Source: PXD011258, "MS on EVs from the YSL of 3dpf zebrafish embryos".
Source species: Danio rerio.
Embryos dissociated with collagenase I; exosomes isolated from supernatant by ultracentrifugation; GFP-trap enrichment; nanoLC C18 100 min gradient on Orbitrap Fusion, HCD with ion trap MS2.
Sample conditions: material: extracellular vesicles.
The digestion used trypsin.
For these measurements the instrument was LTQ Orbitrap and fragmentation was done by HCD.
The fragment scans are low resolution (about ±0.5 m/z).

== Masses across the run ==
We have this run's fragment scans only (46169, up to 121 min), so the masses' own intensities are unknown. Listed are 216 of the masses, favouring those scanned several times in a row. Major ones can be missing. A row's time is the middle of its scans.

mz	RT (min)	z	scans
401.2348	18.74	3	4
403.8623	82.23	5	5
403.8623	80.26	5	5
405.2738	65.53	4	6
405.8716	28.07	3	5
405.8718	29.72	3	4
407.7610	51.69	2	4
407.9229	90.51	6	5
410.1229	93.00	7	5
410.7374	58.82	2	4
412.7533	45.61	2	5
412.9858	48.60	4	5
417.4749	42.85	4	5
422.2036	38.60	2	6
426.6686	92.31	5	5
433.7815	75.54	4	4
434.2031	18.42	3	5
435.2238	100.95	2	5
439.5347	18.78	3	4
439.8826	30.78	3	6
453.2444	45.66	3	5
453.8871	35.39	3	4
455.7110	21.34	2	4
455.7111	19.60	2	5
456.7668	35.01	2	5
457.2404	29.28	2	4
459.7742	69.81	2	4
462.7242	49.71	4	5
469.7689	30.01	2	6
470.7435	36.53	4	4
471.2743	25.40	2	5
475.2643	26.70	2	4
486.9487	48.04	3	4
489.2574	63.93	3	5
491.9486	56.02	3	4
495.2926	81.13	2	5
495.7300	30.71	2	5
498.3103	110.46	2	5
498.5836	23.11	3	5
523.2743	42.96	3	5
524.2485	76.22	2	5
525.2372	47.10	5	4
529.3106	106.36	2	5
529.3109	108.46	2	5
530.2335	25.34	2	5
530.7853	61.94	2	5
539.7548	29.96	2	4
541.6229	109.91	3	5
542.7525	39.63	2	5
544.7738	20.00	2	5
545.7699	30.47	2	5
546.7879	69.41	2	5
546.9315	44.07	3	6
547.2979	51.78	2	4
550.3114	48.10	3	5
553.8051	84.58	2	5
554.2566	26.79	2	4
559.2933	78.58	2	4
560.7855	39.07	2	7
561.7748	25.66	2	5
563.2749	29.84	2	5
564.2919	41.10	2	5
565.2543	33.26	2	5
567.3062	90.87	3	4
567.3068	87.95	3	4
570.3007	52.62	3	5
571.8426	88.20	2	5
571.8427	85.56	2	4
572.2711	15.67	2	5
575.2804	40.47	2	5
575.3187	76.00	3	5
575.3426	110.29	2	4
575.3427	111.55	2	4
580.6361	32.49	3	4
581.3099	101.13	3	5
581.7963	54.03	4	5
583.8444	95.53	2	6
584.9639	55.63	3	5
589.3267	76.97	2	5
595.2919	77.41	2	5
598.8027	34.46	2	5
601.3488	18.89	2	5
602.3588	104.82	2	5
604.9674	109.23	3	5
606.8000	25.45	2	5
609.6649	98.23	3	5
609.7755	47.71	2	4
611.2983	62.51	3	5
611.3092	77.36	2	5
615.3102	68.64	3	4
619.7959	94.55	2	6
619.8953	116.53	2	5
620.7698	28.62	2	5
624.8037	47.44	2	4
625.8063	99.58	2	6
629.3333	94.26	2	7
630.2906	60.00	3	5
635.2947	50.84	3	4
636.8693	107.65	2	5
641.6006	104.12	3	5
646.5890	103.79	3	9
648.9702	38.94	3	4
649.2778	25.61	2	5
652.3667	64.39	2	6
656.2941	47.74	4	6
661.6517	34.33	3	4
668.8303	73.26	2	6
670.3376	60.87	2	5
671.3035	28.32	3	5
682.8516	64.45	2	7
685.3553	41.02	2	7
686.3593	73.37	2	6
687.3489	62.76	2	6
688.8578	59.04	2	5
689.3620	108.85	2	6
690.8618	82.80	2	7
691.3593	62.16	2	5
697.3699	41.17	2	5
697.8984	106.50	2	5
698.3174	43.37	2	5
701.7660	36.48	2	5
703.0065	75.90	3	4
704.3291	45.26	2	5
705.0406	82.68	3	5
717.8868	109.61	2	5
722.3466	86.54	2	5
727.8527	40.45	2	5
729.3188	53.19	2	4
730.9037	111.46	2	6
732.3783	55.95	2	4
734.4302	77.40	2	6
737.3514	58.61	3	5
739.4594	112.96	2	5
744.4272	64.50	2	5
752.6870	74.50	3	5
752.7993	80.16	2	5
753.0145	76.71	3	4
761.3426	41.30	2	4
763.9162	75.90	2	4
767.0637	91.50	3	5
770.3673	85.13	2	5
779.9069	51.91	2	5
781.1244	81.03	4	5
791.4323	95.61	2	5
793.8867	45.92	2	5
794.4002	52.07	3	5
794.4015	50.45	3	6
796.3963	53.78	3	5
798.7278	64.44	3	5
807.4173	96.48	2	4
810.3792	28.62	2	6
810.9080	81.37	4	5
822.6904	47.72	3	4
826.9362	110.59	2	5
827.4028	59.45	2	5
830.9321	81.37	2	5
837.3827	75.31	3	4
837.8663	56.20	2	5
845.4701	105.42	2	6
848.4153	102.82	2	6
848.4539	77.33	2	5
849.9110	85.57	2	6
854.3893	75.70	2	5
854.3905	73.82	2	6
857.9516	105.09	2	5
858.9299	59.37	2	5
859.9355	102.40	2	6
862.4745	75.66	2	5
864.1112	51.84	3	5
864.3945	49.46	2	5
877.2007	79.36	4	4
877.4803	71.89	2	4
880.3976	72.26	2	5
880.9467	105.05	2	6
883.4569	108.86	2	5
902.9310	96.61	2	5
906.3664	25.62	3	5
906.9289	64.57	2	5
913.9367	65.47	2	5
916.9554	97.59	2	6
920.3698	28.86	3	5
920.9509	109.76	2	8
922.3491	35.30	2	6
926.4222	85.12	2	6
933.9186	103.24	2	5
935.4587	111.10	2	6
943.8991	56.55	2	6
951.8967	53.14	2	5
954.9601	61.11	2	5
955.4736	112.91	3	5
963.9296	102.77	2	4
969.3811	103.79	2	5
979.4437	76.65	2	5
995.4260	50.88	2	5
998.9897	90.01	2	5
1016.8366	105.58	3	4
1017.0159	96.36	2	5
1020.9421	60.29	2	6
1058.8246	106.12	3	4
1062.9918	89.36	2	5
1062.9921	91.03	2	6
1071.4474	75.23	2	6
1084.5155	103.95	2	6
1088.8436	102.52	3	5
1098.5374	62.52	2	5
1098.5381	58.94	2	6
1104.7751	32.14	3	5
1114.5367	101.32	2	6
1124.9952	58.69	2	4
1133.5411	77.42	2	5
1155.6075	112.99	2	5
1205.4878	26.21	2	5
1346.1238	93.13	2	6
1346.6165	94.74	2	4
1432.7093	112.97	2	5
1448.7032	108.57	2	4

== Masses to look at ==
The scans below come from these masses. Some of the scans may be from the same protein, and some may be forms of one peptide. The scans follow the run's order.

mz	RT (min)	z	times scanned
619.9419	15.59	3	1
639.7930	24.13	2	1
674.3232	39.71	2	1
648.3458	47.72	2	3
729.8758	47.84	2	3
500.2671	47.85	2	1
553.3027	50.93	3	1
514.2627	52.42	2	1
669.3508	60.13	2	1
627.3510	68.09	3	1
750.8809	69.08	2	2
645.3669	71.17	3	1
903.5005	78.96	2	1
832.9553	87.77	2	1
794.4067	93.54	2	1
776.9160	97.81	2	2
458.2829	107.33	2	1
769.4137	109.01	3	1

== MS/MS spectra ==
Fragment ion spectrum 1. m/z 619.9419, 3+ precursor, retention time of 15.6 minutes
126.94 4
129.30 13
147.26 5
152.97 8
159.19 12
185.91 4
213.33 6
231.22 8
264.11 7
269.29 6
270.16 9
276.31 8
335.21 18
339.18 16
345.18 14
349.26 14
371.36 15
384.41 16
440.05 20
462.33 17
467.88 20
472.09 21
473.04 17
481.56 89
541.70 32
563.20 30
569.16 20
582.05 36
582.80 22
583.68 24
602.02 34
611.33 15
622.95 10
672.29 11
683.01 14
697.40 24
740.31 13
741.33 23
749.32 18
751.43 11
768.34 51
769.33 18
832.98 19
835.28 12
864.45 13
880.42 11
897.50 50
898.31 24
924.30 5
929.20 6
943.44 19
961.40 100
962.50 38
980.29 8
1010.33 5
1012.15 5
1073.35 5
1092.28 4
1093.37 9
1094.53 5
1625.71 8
Fragment annotation:
147.26: y1 +K
462.33: y4 +EAD
749.32: y7 +GTE
864.45: y8 +D
961.40: y9 +P
481.56: y9++
440.05: b3 +(+26.02)-QRE
569.16: b4 +E
697.40: b5 +Q
349.26: b5++
768.34: b6 +A
897.50: b7 +E
583.68: b10++ +PDG
943.44: y9-H2O
1073.35: y10-NH3
751.43: b6-NH3
880.42: b7-NH3
126.94: a1
740.31: a6
769.33: b6 iso1
898.31: b7 iso1
962.50: y9 iso1
Assignment: (+26.02)-QREEQAEPDGTEEADK, probability 90%
Source protein: Myosin, heavy polypeptide 1.1, skeletal muscle (myhz1.1, B8A568)

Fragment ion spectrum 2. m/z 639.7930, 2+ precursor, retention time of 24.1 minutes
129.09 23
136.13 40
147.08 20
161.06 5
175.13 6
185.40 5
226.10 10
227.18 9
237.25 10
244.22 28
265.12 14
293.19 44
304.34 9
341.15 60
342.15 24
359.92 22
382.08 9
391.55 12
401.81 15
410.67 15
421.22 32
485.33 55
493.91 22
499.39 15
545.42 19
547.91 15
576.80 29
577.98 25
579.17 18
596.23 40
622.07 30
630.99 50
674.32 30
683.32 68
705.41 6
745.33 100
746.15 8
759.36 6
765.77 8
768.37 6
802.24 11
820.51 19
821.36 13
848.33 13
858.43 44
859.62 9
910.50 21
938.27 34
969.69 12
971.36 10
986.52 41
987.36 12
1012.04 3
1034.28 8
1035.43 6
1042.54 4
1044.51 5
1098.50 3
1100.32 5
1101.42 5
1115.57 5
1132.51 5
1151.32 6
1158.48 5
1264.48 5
Fragment annotation:
147.08: y1 +K
244.22: y2 +P
341.15: y3 +P
683.32: y6 +PMN
820.51: y7 +H
410.67: y7++
1034.28: y9 +DV
359.92: b3 +EDD
596.23: b5 +VH
938.27: b8 +PMN
129.09: y1-H2O
226.10: y2-H2O
1115.57: b10-NH3
630.99: precursor-H2O++
Assignment: EDDVHPMNPPK, probability 99%
Source protein: Myosin, heavy polypeptide 1.1, skeletal muscle (myhz1.1, B8A568)

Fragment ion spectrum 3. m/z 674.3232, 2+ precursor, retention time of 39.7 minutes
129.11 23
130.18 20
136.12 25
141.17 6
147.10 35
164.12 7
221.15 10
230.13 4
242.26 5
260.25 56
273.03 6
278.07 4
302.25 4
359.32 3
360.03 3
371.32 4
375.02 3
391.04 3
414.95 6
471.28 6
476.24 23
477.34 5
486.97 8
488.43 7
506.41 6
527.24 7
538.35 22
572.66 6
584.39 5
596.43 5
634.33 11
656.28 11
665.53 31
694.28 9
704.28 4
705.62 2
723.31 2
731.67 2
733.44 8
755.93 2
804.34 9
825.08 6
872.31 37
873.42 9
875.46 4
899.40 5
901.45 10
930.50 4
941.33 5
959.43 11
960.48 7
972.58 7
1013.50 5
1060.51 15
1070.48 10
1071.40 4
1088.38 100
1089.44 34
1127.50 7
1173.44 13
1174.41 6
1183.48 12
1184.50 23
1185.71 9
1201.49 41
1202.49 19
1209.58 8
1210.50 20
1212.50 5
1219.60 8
Fragment annotation:
147.10: y1 +Q
260.25: y2 +L
476.24: y4 +SE
360.03: b3 +EET
872.31: b7
959.43: b8 +S
1088.38: b9 +E
1201.49: b10 +L
129.11: y1-H2O
941.33: b8-H2O
1070.48: b9-H2O
1183.48: b10-H2O
1184.50: b10-NH3
1060.51: a9
1173.44: a10
665.53: precursor-H2O++
477.34: y4 iso1
960.48: b8 iso1
1202.49: b10 iso1
Assignment: EETDRQISELQ, probability 99%
Source protein: Unconventional myosin-Vc isoform X1 (myo5c, A0AC58IX23)

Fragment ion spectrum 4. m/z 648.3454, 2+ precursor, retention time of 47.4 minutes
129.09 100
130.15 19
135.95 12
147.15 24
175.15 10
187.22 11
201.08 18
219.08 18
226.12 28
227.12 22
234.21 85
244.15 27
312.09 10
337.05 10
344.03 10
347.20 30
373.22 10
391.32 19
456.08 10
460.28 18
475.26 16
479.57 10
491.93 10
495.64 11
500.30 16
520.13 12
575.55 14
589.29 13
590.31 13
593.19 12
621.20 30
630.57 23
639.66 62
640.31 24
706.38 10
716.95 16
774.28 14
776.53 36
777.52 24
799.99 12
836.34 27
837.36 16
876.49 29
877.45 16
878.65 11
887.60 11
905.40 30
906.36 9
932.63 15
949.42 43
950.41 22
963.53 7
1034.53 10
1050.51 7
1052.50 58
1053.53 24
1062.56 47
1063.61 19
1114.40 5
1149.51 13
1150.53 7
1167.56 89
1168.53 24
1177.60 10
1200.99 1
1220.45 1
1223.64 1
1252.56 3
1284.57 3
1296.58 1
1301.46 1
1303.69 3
Fragment annotation:
147.15: y1 +K
234.21: y2 +S
347.20: y3 +L
460.28: y4 +L
776.53: y7 +TSQ
905.40: y8 +E
1052.50: y9 +F
1167.56: y10 +D
244.15: b2 +KD
391.32: b3 +F
520.13: b4 +E
621.20: b5 +T
836.34: b7 +SQ
949.42: b8 +L
475.26: b8++
1062.56: b9 +L
1149.51: b10 +S
129.09: y1-H2O
226.12: b2-H2O
373.22: b3-H2O
1034.53: y9-H2O or a9
639.66: precursor-H2O++
837.36: b7 iso1
906.36: y8 iso1
950.41: b8 iso1
1053.53: y9 iso1
1063.61: b9 iso1
1168.53: y10 iso1
Assignment: KDFETSQLLSK, probability 99%
Source protein: Myosin, heavy polypeptide 1.1, skeletal muscle (myhz1.1, B8A568)

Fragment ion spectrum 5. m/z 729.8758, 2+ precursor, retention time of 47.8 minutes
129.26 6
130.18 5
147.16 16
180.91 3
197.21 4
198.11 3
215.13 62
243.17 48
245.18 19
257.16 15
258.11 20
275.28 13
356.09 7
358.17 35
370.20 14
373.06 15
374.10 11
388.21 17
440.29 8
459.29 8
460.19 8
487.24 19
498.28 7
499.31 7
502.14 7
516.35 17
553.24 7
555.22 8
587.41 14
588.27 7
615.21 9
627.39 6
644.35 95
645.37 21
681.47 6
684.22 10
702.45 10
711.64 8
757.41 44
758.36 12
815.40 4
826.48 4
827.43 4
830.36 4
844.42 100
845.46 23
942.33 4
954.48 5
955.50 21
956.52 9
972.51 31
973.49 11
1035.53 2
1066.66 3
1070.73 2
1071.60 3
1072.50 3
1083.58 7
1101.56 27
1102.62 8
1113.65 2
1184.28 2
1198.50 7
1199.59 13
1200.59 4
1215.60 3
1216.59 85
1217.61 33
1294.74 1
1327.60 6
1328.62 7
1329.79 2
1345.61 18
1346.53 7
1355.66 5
Fragment annotation:
147.16: y1 +K
275.28: y2 +Q
388.21: y3 +L
516.35: y4 +Q
587.41: y5 +A
644.35: y6 +G
757.41: y7 +L
844.42: y8 +S
972.51: y9 +Q
1101.56: y10 +E
1216.59: y11 +D
1345.61: y12 +E
243.17: b2 +IE
358.17: b3 +D
487.24: b4 +E
615.21: b5 +Q
815.40: b7 +SL
1071.60: b10 +GAQ
257.16: y2-H2O
258.11: y2-NH3
370.20: y3-H2O
498.28: y4-H2O
627.39: y6-NH3
826.48: y8-H2O
954.48: y9-H2O
955.50: y9-NH3
1083.58: y10-H2O
1198.50: y11-H2O
1199.59: y11-NH3
1327.60: y12-H2O
1328.62: y12-NH3
684.22: b6-H2O
1294.74: b12-H2O
215.13: a2
459.29: a4
588.27: y5 iso1
645.37: y6 iso1
758.36: y7 iso1
845.46: y8 iso1
956.52: y9-NH3 iso1
973.49: y9 iso1
1072.50: b10 iso1
1102.62: y10 iso1
1200.59: y11-NH3 iso1
1217.61: y11 iso1
1329.79: y12-NH3 iso1
1346.53: y12 iso1
Assignment: IEDEQSLGAQLQK, probability 99%
Source protein: Myosin, heavy polypeptide 1.1, skeletal muscle (myhz1.1, B8A568)

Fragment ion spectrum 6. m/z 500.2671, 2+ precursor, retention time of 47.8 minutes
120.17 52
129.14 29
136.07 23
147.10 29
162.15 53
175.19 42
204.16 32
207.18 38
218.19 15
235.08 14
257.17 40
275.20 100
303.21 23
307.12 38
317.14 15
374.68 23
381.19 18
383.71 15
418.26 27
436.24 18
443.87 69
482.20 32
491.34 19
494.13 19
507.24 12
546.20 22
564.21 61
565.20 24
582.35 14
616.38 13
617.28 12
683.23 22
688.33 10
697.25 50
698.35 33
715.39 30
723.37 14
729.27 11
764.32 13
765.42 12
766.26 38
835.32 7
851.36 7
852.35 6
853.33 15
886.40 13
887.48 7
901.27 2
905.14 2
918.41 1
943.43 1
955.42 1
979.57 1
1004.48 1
Fragment annotation: -
Assignment: none found

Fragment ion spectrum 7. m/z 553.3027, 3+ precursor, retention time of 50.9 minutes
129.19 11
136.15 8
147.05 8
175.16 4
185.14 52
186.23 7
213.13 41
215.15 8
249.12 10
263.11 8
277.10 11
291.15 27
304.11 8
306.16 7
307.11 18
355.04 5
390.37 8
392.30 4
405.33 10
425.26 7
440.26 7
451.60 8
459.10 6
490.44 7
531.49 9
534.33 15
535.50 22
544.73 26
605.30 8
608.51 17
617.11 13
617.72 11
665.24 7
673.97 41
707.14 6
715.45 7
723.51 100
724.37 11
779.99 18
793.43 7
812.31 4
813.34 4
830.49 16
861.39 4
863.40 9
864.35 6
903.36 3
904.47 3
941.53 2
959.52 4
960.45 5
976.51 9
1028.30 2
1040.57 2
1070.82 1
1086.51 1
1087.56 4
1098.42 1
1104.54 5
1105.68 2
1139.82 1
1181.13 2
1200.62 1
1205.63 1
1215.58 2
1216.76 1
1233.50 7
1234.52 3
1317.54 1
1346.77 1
Fragment annotation:
147.05: y1 +K
307.11: y2 +C(+57.02)
534.33: y5 +GGL
605.30: y6 +A
861.39: y8 +KQ
976.51: y9 +D
1104.54: y10 +Q
1233.50: y11 +E
617.11: y11++
673.97: y12++ +L
723.51: y13++ +V
779.99: y14++ +L
213.13: b2 +VL
425.26: b4 +VL
959.52: y9-NH3
1087.56: y10-NH3
608.51: y11-H2O++
390.37: b7-H2O++
185.14: a2
1105.68: y10 iso1
1234.52: y11 iso1
Assignment: VLVLEQDKQAGGLC(+57.02)K, probability 99%
Source protein: Inactive all-trans-retinol 13,14-reductase (retsatl, B0S6C5)

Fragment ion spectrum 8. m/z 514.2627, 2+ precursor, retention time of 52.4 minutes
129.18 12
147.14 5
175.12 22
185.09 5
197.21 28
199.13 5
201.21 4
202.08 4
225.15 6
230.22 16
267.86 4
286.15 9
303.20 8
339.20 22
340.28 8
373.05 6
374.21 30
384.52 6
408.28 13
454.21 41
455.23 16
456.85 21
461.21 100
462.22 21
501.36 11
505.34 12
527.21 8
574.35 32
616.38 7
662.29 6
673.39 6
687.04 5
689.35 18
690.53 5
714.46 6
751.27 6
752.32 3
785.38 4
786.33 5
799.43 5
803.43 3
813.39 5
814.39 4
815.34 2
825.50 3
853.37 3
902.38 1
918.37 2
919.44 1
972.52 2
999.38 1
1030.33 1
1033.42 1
Fragment annotation:
175.12: y1 +R
303.20: y2 +Q
374.21: y3 +A
461.21: y4 +S
574.35: y5 +L
689.35: y6 +D
803.43: y7 +N
225.15: b2 +(-17.03)-QI
339.20: b3 +N
454.21: b4 +D
853.37: b8
286.15: y2-NH3
785.38: y7-H2O
786.33: y7-NH3
197.21: a2
825.50: a8
505.34: precursor-H2O++
455.23: b4 iso1
462.22: y4 iso1
690.53: y6 iso1
Assignment: (-17.03)-QINDLSAQR, probability 50% / (-17.03)-QLNDLSAQR, probability 50%
Source protein: Myosin, heavy polypeptide 1.1, skeletal muscle (myhz1.1, B8A568)

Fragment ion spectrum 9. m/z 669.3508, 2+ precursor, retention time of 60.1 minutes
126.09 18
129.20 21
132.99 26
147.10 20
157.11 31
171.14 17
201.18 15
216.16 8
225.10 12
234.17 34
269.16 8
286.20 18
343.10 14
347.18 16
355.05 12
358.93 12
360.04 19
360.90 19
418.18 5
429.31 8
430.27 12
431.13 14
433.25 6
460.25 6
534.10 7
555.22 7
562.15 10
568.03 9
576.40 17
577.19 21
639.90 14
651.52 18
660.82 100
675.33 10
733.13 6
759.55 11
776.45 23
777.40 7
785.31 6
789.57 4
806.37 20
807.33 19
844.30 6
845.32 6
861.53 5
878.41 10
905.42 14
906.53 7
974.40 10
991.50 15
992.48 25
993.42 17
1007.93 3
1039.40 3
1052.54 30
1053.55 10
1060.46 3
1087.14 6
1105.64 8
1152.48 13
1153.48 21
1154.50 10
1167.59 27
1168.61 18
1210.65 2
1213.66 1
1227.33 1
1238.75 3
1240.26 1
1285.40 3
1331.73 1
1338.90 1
Compared with scan 4, this peptide measures about 42.01 Da heavier. Recurring here: that scan's y1, y2, y3, y4, y7, y8, y9 and y10. Moved by the same mass: that scan's b2 to 286.20, b3 to 433.25, b4 to 562.15, b7 to 878.41, b8 to 991.50.
Fragment annotation:
147.10: y1 +K
234.17: y2 +S
347.18: y3 +L
460.25: y4 +L
675.33: y6 +SQ
776.45: y7 +T
905.42: y8 +E
1052.54: y9 +F
1167.59: y10 +D
171.14: b1 +(+42.01)-K
286.20: b2 +D
433.25: b3 +F
562.15: b4 +E
878.41: b7 +TSQ
991.50: b8 +L
129.20: y1-H2O
216.16: y2-H2O
269.16: b2-NH3
974.40: b8-NH3
660.82: precursor-H2O++
777.40: y7 iso1
906.53: y8 iso1
1053.55: y9 iso1
1168.61: y10 iso1
Assignment: (+42.01)-KDFETSQLLSK, probability 90%
Source protein: Myosin, heavy polypeptide 1.1, skeletal muscle (myhz1.1, B8A568)

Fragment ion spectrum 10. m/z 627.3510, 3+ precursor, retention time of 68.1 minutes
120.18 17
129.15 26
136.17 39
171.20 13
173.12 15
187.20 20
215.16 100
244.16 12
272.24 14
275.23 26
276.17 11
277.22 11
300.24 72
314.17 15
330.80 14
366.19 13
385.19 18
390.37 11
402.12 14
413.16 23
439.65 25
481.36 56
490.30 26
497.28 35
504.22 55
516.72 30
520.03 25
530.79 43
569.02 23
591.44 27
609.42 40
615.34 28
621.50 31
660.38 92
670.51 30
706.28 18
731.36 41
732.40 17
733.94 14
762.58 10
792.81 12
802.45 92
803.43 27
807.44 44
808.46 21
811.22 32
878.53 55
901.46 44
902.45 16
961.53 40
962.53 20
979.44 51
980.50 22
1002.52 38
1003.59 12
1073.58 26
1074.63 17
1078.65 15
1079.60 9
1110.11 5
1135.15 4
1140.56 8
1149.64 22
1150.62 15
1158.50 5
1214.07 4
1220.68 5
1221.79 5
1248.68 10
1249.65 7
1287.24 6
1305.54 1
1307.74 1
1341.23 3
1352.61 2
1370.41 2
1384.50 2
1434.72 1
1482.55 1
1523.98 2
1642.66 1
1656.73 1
Fragment annotation:
275.23: y2 +KK
390.37: y3 +D
504.22: y5 +GG
731.36: y7 +VQ
366.19: y7++
802.45: y8 +A
901.46: y9 +V
1002.52: y10 +T
1073.58: y11 +A
1220.68: y12 +F
497.28: b4
660.38: b5 +Y
330.80: b5++
807.44: b6 +F
878.53: b7 +A
439.65: b7++
979.44: b8 +T
490.30: b8++
1078.65: b9 +V
1149.64: b10 +A
1248.68: b11 +V
615.34: y6-NH3
961.53: b8-H2O
481.36: b8-H2O++
530.79: b9-H2O++
621.50: precursor-H2O+++
120.18: imm F
136.17: imm Y
732.40: y7 iso1
808.46: b6 iso1
902.45: y9 iso1
962.53: b8-H2O iso1
980.50: b8 iso1
1003.59: y10 iso1
1074.63: y11 iso1
1079.60: b9 iso1
1150.62: b10 iso1
1221.79: y12 iso1
1249.65: b11 iso1
Assignment: RVIQYFATVAVQGGDKK, probability 99%
Source protein: a variant or close relative of Myosin, heavy polypeptide 1.1, skeletal muscle (myhz1.1, B8A568)

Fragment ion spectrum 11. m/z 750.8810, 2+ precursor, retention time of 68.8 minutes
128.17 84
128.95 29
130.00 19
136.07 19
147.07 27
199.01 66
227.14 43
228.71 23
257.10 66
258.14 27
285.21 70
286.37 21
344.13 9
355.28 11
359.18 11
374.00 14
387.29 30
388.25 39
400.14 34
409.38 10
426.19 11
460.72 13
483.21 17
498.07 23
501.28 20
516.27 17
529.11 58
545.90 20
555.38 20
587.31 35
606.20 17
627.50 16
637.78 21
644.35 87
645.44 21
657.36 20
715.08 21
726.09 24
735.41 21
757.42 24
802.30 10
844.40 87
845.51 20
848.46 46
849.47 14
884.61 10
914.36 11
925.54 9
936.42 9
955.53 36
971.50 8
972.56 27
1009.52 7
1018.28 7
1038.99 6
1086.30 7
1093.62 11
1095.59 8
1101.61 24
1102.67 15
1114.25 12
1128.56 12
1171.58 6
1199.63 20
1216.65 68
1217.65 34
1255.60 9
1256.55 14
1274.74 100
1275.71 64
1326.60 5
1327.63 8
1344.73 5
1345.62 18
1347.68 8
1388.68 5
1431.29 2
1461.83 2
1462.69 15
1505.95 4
Against scan 5, this peptide measures about 42.01 Da heavier. The peaks in common include scan 5's y5, y6, y7, y8, y9, y10, y11 and y12. Moved by the same mass: that scan's b2 to 285.21, b3 to 400.14, b4 to 529.11, b5 to 657.36.
Fragment annotation:
147.07: y1 +K
388.25: y3 +LQ
516.27: y4 +Q
587.31: y5 +A
644.35: y6 +G
757.42: y7 +L
844.40: y8 +S
972.56: y9 +Q
1101.61: y10 +E
1216.65: y11 +D
1345.62: y12 +E
285.21: b2 +(+42.01)-IE
400.14: b3 +D
529.11: b4 +E
657.36: b5 +Q
914.36: b8 +SLG
955.53: y9-NH3
1327.63: y12-H2O
1095.59: b10-H2O
128.17: a1
257.10: a2
501.28: a4
1326.60: a12
645.44: y6 iso1
845.51: y8 iso1
1102.67: y10 iso1
1217.65: y11 iso1
Assignment: (+42.01)-IEDEQSLGAQLQK, probability 85%
Source protein: Myosin, heavy polypeptide 1.1, skeletal muscle (myhz1.1, B8A568)

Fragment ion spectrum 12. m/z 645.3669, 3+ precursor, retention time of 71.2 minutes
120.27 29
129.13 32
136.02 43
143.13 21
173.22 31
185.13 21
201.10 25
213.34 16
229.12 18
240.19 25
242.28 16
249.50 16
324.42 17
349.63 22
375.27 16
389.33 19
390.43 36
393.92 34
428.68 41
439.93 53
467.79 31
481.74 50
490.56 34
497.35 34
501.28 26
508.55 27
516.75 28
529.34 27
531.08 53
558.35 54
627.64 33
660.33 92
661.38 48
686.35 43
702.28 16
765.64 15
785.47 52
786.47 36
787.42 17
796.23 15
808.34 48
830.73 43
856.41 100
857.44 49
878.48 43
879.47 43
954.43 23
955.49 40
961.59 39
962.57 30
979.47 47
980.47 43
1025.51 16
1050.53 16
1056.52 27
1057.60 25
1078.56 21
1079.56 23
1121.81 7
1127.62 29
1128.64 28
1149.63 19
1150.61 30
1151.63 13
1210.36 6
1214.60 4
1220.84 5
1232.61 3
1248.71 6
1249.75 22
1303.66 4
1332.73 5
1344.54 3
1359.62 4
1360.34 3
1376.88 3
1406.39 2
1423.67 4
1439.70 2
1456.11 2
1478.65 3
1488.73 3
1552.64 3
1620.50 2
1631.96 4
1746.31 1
Fragment annotation:
501.28: y4
558.35: y5 +G
686.35: y6 +Q
785.47: y7 +V
856.41: y8 +A
428.68: y8++
955.49: y9 +V
1056.52: y10 +T
1127.62: y11 +A
185.13: b3++ +RVI
497.35: b4 +Q
249.50: b4++
660.33: b5 +Y
878.48: b7 +FA
439.93: b7++
979.47: b8 +T
490.56: b8++
1078.56: b9 +V
1149.63: b10 +A
1248.71: b11 +V
1376.88: b12 +Q
830.73: b15++ +GPE
1359.62: b12-NH3
129.13: a1
1050.53: a9
136.02: imm Y
661.38: b5 iso1
857.44: y8 iso1
Assignment: RVIQYFATVAVQGPEKK, probability 99%
Source protein: Myosin, heavy polypeptide 1.1, skeletal muscle (myhz1.1, B8A568)

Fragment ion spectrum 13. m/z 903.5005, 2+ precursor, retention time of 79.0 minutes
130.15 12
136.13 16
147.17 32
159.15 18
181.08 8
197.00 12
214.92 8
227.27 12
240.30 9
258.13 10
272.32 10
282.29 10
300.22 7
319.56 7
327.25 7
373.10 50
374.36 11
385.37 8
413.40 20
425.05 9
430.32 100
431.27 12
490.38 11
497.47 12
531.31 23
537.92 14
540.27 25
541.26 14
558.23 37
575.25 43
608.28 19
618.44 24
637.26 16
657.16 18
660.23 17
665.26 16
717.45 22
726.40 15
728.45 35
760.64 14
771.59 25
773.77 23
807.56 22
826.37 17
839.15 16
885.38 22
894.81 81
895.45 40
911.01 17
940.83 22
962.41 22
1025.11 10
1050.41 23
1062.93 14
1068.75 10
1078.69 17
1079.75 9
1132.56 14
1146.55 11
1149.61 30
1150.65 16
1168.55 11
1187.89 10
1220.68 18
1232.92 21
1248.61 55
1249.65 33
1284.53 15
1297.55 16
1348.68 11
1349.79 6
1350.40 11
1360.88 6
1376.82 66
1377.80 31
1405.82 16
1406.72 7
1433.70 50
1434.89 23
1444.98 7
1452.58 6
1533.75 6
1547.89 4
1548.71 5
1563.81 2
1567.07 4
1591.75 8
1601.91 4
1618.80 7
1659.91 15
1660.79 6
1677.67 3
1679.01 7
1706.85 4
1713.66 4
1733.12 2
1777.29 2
Relative to scan 12, this peptide measures about 128.09 Da lighter. Shared peaks include that scan's b4, b5, b8++, b9, b10, b11 and b12. Shifted by that mass: that scan's y4 to 373.10 (y3 here), y5 to 430.32 (y4 here), y6 to 558.23 (y5 here), y7 to 657.16 (y6 here), y8 to 728.45 (y7 here).
Fragment annotation:
147.17: y1 +K
373.10: y3 +PE
430.32: y4 +G
558.23: y5 +Q
657.16: y6 +V
728.45: y7 +A
1146.55: y11
497.47: b4
660.23: b5 +Y
807.56: b6 +F
490.38: b8++ +AT
1078.69: b9 +V
1149.61: b10 +A
575.25: b10++
1248.61: b11 +V
1376.82: b12 +Q
1433.70: b13 +G
717.45: b13++
1659.91: b15 +PE
130.15: y1-NH3
258.13: y2-H2O
1533.75: y14-NH3
962.41: b8-NH3
1132.56: b10-NH3
1405.82: a13
894.81: precursor-H2O++
895.45: precursor-NH3++
136.13: imm Y
431.27: y4 iso1
1079.75: b9 iso1
1150.65: b10 iso1
1249.65: b11 iso1
1377.80: b12 iso1
1434.89: b13 iso1
1660.79: b15 iso1
Assignment: RVIQYFATVAVQGPEK, probability 99%
Source protein: Myosin, heavy polypeptide 1.1, skeletal muscle (myhz1.1, B8A568)

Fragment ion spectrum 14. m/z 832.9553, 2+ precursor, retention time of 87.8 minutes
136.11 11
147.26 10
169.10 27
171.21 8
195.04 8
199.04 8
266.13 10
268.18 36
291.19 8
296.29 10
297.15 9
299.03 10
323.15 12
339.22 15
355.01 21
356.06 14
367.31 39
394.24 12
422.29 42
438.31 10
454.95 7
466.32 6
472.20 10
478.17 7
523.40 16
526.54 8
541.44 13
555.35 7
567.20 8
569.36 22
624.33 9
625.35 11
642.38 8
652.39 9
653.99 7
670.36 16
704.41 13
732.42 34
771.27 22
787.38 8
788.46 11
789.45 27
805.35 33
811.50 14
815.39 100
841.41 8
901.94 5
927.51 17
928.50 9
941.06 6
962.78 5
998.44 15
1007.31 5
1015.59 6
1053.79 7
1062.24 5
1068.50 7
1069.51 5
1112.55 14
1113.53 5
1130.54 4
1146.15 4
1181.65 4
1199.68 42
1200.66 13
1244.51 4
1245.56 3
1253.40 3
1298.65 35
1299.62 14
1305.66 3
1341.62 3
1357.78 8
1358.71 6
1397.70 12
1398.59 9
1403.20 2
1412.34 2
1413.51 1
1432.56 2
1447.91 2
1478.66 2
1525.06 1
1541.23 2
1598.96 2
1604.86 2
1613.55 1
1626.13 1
Fragment annotation:
147.26: y1 +K
422.29: y3 +FQ
523.40: y4 +T
624.33: y5 +T
771.27: y6 +F
927.51: y8 +GV
998.44: y9 +A
1112.55: y10 +N
1199.68: y11 +S
1298.65: y12 +V
1397.70: y13 +V
169.10: b2 +AP
268.18: b3 +V
367.31: b4 +V
466.32: b5 +V
1181.65: y11-H2O
788.46: y15-H2O++
339.22: a4
438.31: a5
928.50: y8 iso1
1113.53: y10 iso1
1200.66: y11 iso1
1299.62: y12 iso1
1398.59: y13 iso1
Assignment: APVVVSNAGVFTTFQK, probability 99%
Source protein: a variant or close relative of Inactive all-trans-retinol 13,14-reductase (retsatl, B0S6C5)

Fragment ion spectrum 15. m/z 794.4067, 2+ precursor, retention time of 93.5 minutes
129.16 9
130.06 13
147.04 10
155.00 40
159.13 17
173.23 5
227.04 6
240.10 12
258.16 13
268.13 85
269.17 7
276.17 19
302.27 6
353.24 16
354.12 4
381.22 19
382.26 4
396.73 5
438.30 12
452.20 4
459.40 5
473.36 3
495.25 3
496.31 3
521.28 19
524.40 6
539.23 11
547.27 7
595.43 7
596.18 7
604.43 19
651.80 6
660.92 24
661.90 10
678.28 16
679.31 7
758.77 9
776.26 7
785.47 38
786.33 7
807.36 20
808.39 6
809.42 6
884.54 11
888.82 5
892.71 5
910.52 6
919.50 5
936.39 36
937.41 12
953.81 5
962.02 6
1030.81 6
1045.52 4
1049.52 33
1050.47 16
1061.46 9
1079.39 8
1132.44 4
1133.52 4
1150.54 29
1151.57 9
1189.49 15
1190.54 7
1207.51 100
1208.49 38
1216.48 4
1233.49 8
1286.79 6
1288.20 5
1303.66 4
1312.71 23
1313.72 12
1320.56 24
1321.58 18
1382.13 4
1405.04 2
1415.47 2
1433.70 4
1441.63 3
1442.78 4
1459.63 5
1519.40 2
Fragment annotation:
147.04: y1 +K
276.17: y2 +E
547.27: y4 +RD
678.28: y5 +M
807.36: y6 +E
936.39: y7 +E
1049.52: y8 +L
1150.54: y9 +T
1207.51: y10 +G
604.43: y10++
1320.56: y11 +L
660.92: y11++
1433.70: y12 +L
155.00: b2 +(+26.02)-AG
268.13: b3 +L
381.22: b4 +L
438.30: b5 +G
539.23: b6 +T
910.52: b9 +LEE
1312.71: b12 +MRD
1441.63: b13 +E
129.16: y1-H2O
130.06: y1-NH3
258.16: y2-H2O
1132.44: y9-H2O
1189.49: y10-H2O
1303.66: y11-NH3
651.80: y11-H2O++
521.28: b6-H2O
240.10: a3
353.24: a4
785.47: precursor-H2O++
382.26: b4 iso1
679.31: y5 iso1
808.39: y6 iso1
937.41: y7 iso1
1050.47: y8 iso1
1151.57: y9 iso1
1208.49: y10 iso1
1313.72: b12 iso1
1321.58: y11 iso1
Assignment: (+26.02)-AGLLGTLEEMRDEK, probability 85%
Source protein: Myosin, heavy polypeptide 1.1, skeletal muscle (myhz1.1, B8A568)

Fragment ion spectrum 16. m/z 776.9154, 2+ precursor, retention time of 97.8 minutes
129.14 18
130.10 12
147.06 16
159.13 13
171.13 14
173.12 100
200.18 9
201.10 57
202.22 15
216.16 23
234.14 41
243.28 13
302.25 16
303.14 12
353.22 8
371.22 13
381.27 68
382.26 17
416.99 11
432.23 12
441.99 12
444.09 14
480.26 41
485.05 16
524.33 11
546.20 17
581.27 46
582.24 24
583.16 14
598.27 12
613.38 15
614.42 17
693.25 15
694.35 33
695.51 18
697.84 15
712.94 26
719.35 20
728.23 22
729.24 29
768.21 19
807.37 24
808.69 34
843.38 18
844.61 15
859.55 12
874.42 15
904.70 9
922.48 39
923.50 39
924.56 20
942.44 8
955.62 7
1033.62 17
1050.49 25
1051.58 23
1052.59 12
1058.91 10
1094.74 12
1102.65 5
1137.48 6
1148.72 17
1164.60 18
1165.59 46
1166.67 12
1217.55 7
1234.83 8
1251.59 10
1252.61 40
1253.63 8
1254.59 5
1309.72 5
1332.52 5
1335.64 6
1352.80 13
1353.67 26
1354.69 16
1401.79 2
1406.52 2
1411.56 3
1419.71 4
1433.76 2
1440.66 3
Fragment annotation:
147.06: y1 +K
234.14: y2 +S
381.27: y3 +F
480.26: y4 +V
581.27: y5 +T
694.35: y6 +L
807.37: y7 +L
922.48: y8 +D
1050.49: y9 +Q
1164.60: y10 +N
1251.59: y11 +S
1352.80: y12 +T
201.10: b2 +SL
302.25: b3 +T
1406.52: b13
129.14: y1-H2O
216.16: y2-H2O
1335.64: y12-NH3
371.22: b4-H2O
728.23: b7-H2O
729.24: b7-NH3
955.62: b9-NH3
173.12: a2
382.26: y3 iso1
695.51: y6 iso1
Assignment: SLTSNQDLLTVFSK, probability 99%
Source protein: Inactive all-trans-retinol 13,14-reductase (retsatl, B0S6C5)

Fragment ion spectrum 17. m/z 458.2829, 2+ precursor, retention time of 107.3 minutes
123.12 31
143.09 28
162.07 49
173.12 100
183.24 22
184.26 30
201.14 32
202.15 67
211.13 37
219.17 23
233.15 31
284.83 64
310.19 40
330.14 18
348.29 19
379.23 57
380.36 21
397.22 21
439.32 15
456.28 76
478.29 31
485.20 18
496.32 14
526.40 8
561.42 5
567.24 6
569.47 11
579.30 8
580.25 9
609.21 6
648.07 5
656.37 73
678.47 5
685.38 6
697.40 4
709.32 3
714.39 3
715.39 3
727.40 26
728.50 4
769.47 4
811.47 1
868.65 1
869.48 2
Fragment annotation: -
Assignment: none found

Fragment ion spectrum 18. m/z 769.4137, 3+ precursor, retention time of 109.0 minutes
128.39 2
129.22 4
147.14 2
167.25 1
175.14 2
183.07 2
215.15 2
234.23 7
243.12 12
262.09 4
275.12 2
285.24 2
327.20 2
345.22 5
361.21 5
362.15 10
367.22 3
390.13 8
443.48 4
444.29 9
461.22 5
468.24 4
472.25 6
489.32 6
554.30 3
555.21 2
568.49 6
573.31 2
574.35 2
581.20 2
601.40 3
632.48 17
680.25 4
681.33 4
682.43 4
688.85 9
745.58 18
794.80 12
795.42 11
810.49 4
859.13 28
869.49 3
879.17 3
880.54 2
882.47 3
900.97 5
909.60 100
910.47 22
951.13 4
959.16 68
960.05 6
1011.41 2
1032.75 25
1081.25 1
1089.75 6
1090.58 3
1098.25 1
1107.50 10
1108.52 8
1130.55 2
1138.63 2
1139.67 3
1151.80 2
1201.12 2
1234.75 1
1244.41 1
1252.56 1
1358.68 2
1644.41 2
Fragment annotation:
175.14: y1 +R
795.42: y7
882.47: y8 +S
1107.50: y11 +PGA
554.30: y11++
632.48: y12++ +R
745.58: y14++ +LL
794.80: y15++ +V
859.13: y16++ +Q
909.60: y17++ +T
959.16: y18++ +V
1032.75: y19++ +F
1089.75: y20++ +N
129.22: b2 +GA
243.12: b3 +N
390.13: b4 +F
489.32: b5 +V
472.25: b5-NH3
215.15: a3
362.15: a4
461.22: a5
688.85: y13++ or y19+++
1108.52: y11 iso1
Assignment: GANFVTQVLLRPGASDLTGSFR, probability 99%
Source protein: Dolichol-phosphate mannosyltransferase subunit 1 (dpm1, Q6DEJ9)

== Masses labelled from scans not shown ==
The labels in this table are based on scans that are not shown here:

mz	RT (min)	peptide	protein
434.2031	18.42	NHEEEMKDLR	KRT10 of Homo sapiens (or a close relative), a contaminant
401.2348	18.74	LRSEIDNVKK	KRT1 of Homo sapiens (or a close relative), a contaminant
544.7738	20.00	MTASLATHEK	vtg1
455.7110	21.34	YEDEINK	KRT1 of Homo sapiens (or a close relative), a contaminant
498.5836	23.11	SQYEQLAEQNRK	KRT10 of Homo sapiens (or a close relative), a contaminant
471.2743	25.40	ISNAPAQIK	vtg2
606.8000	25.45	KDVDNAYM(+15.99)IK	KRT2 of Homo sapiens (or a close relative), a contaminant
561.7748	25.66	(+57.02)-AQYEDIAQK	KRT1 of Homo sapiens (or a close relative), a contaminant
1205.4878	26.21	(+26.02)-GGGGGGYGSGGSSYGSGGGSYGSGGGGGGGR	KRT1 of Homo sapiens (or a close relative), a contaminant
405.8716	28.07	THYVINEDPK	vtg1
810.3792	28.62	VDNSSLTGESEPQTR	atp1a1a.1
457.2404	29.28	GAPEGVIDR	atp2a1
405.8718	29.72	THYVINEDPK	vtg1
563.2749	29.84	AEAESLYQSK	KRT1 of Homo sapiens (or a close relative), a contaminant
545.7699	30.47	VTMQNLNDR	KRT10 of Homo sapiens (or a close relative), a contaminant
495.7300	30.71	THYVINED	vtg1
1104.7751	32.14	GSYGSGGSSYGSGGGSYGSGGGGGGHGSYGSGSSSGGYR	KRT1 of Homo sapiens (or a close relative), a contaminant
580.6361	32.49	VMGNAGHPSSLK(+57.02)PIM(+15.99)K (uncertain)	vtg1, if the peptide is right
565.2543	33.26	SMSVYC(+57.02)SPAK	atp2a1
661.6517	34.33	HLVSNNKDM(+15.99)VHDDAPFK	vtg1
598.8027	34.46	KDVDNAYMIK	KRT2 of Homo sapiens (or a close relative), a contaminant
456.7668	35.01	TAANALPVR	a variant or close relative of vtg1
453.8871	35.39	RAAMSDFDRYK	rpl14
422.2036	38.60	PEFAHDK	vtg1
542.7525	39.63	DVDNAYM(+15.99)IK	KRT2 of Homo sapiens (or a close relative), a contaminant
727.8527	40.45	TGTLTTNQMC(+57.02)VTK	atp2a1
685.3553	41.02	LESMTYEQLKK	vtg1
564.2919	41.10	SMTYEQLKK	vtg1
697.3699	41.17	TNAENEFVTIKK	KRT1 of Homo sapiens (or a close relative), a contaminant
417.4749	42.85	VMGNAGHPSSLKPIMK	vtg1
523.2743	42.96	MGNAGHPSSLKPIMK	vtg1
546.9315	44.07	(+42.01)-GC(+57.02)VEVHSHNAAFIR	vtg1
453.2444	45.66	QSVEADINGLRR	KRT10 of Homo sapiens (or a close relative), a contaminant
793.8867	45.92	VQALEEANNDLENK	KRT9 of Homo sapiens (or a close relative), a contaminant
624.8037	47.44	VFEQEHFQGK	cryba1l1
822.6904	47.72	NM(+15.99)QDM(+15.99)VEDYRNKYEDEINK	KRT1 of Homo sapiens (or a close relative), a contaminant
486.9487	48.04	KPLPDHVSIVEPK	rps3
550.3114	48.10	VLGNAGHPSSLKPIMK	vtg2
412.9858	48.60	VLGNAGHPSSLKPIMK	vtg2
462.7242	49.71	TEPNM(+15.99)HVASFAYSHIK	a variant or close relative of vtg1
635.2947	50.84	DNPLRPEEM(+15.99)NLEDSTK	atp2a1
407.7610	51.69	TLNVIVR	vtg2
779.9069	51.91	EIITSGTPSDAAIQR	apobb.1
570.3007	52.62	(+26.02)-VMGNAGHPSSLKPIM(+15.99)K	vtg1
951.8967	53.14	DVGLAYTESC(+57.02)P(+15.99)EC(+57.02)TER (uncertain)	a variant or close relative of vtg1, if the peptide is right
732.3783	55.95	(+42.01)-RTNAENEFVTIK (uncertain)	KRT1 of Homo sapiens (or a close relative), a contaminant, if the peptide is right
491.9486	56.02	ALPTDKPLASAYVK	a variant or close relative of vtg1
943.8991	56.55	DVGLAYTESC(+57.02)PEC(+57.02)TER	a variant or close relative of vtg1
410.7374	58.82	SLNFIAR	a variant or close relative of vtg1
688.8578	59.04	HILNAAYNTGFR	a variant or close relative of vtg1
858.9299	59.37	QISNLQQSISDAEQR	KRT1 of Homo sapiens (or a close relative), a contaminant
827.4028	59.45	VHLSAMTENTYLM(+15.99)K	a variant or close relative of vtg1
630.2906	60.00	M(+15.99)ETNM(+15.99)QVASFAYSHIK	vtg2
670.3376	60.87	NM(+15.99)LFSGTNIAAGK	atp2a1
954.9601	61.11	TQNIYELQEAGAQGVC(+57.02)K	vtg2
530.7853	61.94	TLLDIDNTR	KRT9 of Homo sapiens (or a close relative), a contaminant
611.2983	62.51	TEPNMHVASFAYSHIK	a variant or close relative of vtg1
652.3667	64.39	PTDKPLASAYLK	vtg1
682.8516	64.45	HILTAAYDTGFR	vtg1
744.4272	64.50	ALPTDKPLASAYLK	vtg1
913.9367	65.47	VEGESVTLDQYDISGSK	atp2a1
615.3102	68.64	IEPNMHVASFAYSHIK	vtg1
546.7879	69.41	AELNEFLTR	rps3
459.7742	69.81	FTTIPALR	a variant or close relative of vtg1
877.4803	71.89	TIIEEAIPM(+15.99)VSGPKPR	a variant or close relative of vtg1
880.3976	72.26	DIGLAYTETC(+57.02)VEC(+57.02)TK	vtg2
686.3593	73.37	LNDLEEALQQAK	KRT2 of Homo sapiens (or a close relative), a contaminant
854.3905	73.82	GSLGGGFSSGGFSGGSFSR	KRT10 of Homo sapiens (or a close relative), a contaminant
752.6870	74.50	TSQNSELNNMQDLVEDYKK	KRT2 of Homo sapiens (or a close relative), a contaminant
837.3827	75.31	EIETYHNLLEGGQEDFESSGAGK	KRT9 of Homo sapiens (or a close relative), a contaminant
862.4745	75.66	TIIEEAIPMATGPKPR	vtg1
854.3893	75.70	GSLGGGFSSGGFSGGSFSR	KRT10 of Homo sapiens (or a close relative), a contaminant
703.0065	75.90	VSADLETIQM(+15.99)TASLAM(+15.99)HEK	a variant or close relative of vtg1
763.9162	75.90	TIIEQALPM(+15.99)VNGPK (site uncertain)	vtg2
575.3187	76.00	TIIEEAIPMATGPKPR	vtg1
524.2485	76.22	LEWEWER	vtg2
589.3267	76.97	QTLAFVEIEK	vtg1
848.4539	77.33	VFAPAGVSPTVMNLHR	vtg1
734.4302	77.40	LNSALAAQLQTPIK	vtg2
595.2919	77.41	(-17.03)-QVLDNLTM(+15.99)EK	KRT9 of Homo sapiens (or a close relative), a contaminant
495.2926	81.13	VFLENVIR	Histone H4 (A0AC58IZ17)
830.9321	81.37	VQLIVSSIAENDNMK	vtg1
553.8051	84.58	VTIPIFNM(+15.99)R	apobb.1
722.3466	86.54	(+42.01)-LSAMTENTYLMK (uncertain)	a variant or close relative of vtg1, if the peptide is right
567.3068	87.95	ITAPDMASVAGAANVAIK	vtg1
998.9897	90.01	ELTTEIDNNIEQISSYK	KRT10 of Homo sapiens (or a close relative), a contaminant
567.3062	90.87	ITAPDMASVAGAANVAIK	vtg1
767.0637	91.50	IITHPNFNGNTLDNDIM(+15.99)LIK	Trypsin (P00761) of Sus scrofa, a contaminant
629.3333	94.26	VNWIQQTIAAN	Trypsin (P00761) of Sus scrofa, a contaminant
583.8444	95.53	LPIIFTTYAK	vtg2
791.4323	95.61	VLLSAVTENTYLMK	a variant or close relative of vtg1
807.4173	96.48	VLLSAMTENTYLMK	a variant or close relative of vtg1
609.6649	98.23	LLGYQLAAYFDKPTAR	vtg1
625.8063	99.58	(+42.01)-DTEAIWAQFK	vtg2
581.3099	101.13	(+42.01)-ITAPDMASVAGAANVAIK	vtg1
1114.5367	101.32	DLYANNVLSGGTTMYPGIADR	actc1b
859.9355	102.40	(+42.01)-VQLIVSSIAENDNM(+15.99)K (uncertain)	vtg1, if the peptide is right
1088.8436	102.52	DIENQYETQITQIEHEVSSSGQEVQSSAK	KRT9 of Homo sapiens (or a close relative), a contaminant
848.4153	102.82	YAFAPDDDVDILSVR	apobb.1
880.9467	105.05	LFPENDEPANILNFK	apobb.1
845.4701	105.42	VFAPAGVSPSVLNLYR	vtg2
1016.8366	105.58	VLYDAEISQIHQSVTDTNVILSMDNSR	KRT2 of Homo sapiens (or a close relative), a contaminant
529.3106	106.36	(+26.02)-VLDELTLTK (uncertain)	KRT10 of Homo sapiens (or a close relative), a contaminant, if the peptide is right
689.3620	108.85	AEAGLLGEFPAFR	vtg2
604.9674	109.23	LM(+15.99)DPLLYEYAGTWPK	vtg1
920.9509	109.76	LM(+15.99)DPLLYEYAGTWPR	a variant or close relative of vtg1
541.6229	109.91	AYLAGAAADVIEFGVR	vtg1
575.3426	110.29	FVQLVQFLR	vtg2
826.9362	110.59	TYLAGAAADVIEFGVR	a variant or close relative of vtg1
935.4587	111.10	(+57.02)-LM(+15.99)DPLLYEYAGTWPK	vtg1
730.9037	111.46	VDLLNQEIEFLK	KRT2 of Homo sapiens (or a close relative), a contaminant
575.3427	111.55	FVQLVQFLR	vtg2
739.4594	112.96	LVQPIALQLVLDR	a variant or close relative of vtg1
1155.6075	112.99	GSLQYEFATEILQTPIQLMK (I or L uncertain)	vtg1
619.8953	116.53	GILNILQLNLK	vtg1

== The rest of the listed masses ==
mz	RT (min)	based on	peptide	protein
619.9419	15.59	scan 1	(+26.02)-QREEQAEPDGTEEADK	myhz1.1
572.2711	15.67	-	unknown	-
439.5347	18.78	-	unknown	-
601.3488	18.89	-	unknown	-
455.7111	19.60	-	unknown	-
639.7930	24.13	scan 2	EDDVHPMNPPK	myhz1.1
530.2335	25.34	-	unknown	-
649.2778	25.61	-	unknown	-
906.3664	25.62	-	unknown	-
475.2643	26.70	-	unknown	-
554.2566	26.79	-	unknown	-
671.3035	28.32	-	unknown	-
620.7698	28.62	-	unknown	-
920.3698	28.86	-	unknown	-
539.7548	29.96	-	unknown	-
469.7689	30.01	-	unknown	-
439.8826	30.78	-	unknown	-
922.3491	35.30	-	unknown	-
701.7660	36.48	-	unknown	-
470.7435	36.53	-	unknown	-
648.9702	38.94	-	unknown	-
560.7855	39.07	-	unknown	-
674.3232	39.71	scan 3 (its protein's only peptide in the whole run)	EETDRQISELQ	myo5c (rests on one peptide)
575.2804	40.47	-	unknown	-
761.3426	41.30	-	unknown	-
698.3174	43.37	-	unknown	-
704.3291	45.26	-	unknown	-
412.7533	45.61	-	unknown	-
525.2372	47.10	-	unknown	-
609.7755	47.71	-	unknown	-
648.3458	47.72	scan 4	KDFETSQLLSK	myhz1.1
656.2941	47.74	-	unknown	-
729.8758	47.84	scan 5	IEDEQSLGAQLQK	myhz1.1
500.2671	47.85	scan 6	unknown	-
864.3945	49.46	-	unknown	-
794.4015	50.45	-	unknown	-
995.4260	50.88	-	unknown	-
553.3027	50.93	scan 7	VLVLEQDKQAGGLC(+57.02)K	retsatl
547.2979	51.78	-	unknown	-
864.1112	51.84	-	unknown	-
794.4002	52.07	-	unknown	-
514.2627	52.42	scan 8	(-17.03)-QINDLSAQR (I or L uncertain)	myhz1.1
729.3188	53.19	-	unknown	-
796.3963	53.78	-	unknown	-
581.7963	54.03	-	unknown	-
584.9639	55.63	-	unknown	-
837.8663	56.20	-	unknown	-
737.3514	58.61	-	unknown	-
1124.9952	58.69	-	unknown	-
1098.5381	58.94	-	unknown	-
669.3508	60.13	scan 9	(+42.01)-KDFETSQLLSK	myhz1.1
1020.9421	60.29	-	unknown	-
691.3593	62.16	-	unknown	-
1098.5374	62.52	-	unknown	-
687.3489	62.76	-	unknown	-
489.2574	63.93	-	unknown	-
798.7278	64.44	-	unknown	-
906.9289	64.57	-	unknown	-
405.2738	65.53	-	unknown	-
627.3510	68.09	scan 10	RVIQYFATVAVQGGDKK	a variant or close relative of myhz1.1
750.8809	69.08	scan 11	(+42.01)-IEDEQSLGAQLQK	myhz1.1
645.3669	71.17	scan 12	RVIQYFATVAVQGPEKK	myhz1.1
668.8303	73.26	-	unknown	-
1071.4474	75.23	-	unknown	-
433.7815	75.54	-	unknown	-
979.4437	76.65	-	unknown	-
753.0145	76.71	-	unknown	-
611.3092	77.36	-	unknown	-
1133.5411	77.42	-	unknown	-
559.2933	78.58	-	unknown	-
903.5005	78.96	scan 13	RVIQYFATVAVQGPEK	myhz1.1
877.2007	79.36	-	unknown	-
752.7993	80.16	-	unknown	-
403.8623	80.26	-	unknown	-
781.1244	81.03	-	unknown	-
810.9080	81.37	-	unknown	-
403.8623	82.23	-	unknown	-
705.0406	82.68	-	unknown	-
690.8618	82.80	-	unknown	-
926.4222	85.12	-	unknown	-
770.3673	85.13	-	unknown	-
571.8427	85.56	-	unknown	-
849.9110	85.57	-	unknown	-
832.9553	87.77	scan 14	APVVVSNAGVFTTFQK	a variant or close relative of retsatl
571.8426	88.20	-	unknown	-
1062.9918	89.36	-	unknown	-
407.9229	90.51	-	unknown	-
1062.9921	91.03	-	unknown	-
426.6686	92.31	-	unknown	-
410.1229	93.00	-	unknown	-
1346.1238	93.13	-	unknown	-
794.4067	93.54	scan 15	(+26.02)-AGLLGTLEEMRDEK	myhz1.1
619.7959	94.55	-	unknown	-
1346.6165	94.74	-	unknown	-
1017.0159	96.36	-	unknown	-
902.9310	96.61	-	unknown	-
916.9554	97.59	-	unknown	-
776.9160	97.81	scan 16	SLTSNQDLLTVFSK	retsatl
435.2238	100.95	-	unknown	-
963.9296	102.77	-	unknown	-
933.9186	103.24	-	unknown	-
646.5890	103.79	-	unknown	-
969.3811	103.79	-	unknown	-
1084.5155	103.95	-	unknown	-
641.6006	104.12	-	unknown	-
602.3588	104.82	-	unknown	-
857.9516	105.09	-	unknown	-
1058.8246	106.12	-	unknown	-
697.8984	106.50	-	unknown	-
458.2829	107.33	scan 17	unknown	-
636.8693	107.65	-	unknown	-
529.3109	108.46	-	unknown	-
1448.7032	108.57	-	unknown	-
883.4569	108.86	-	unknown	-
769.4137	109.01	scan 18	GANFVTQVLLRPGASDLTGSFR	dpm1
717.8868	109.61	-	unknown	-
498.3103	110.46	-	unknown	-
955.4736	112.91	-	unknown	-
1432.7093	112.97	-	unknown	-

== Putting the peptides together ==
- Scans 1, 2, 4, 5, 8, 9, 10, 11, 12, 13 and 15: 9 peptides of Myosin, heavy polypeptide 1.1, skeletal muscle (myhz1.1, B8A568) or of its close relatives.
- Scans 7, 14 and 16: 3 peptides of Inactive all-trans-retinol 13,14-reductase (retsatl, B0S6C5) or of its close relatives.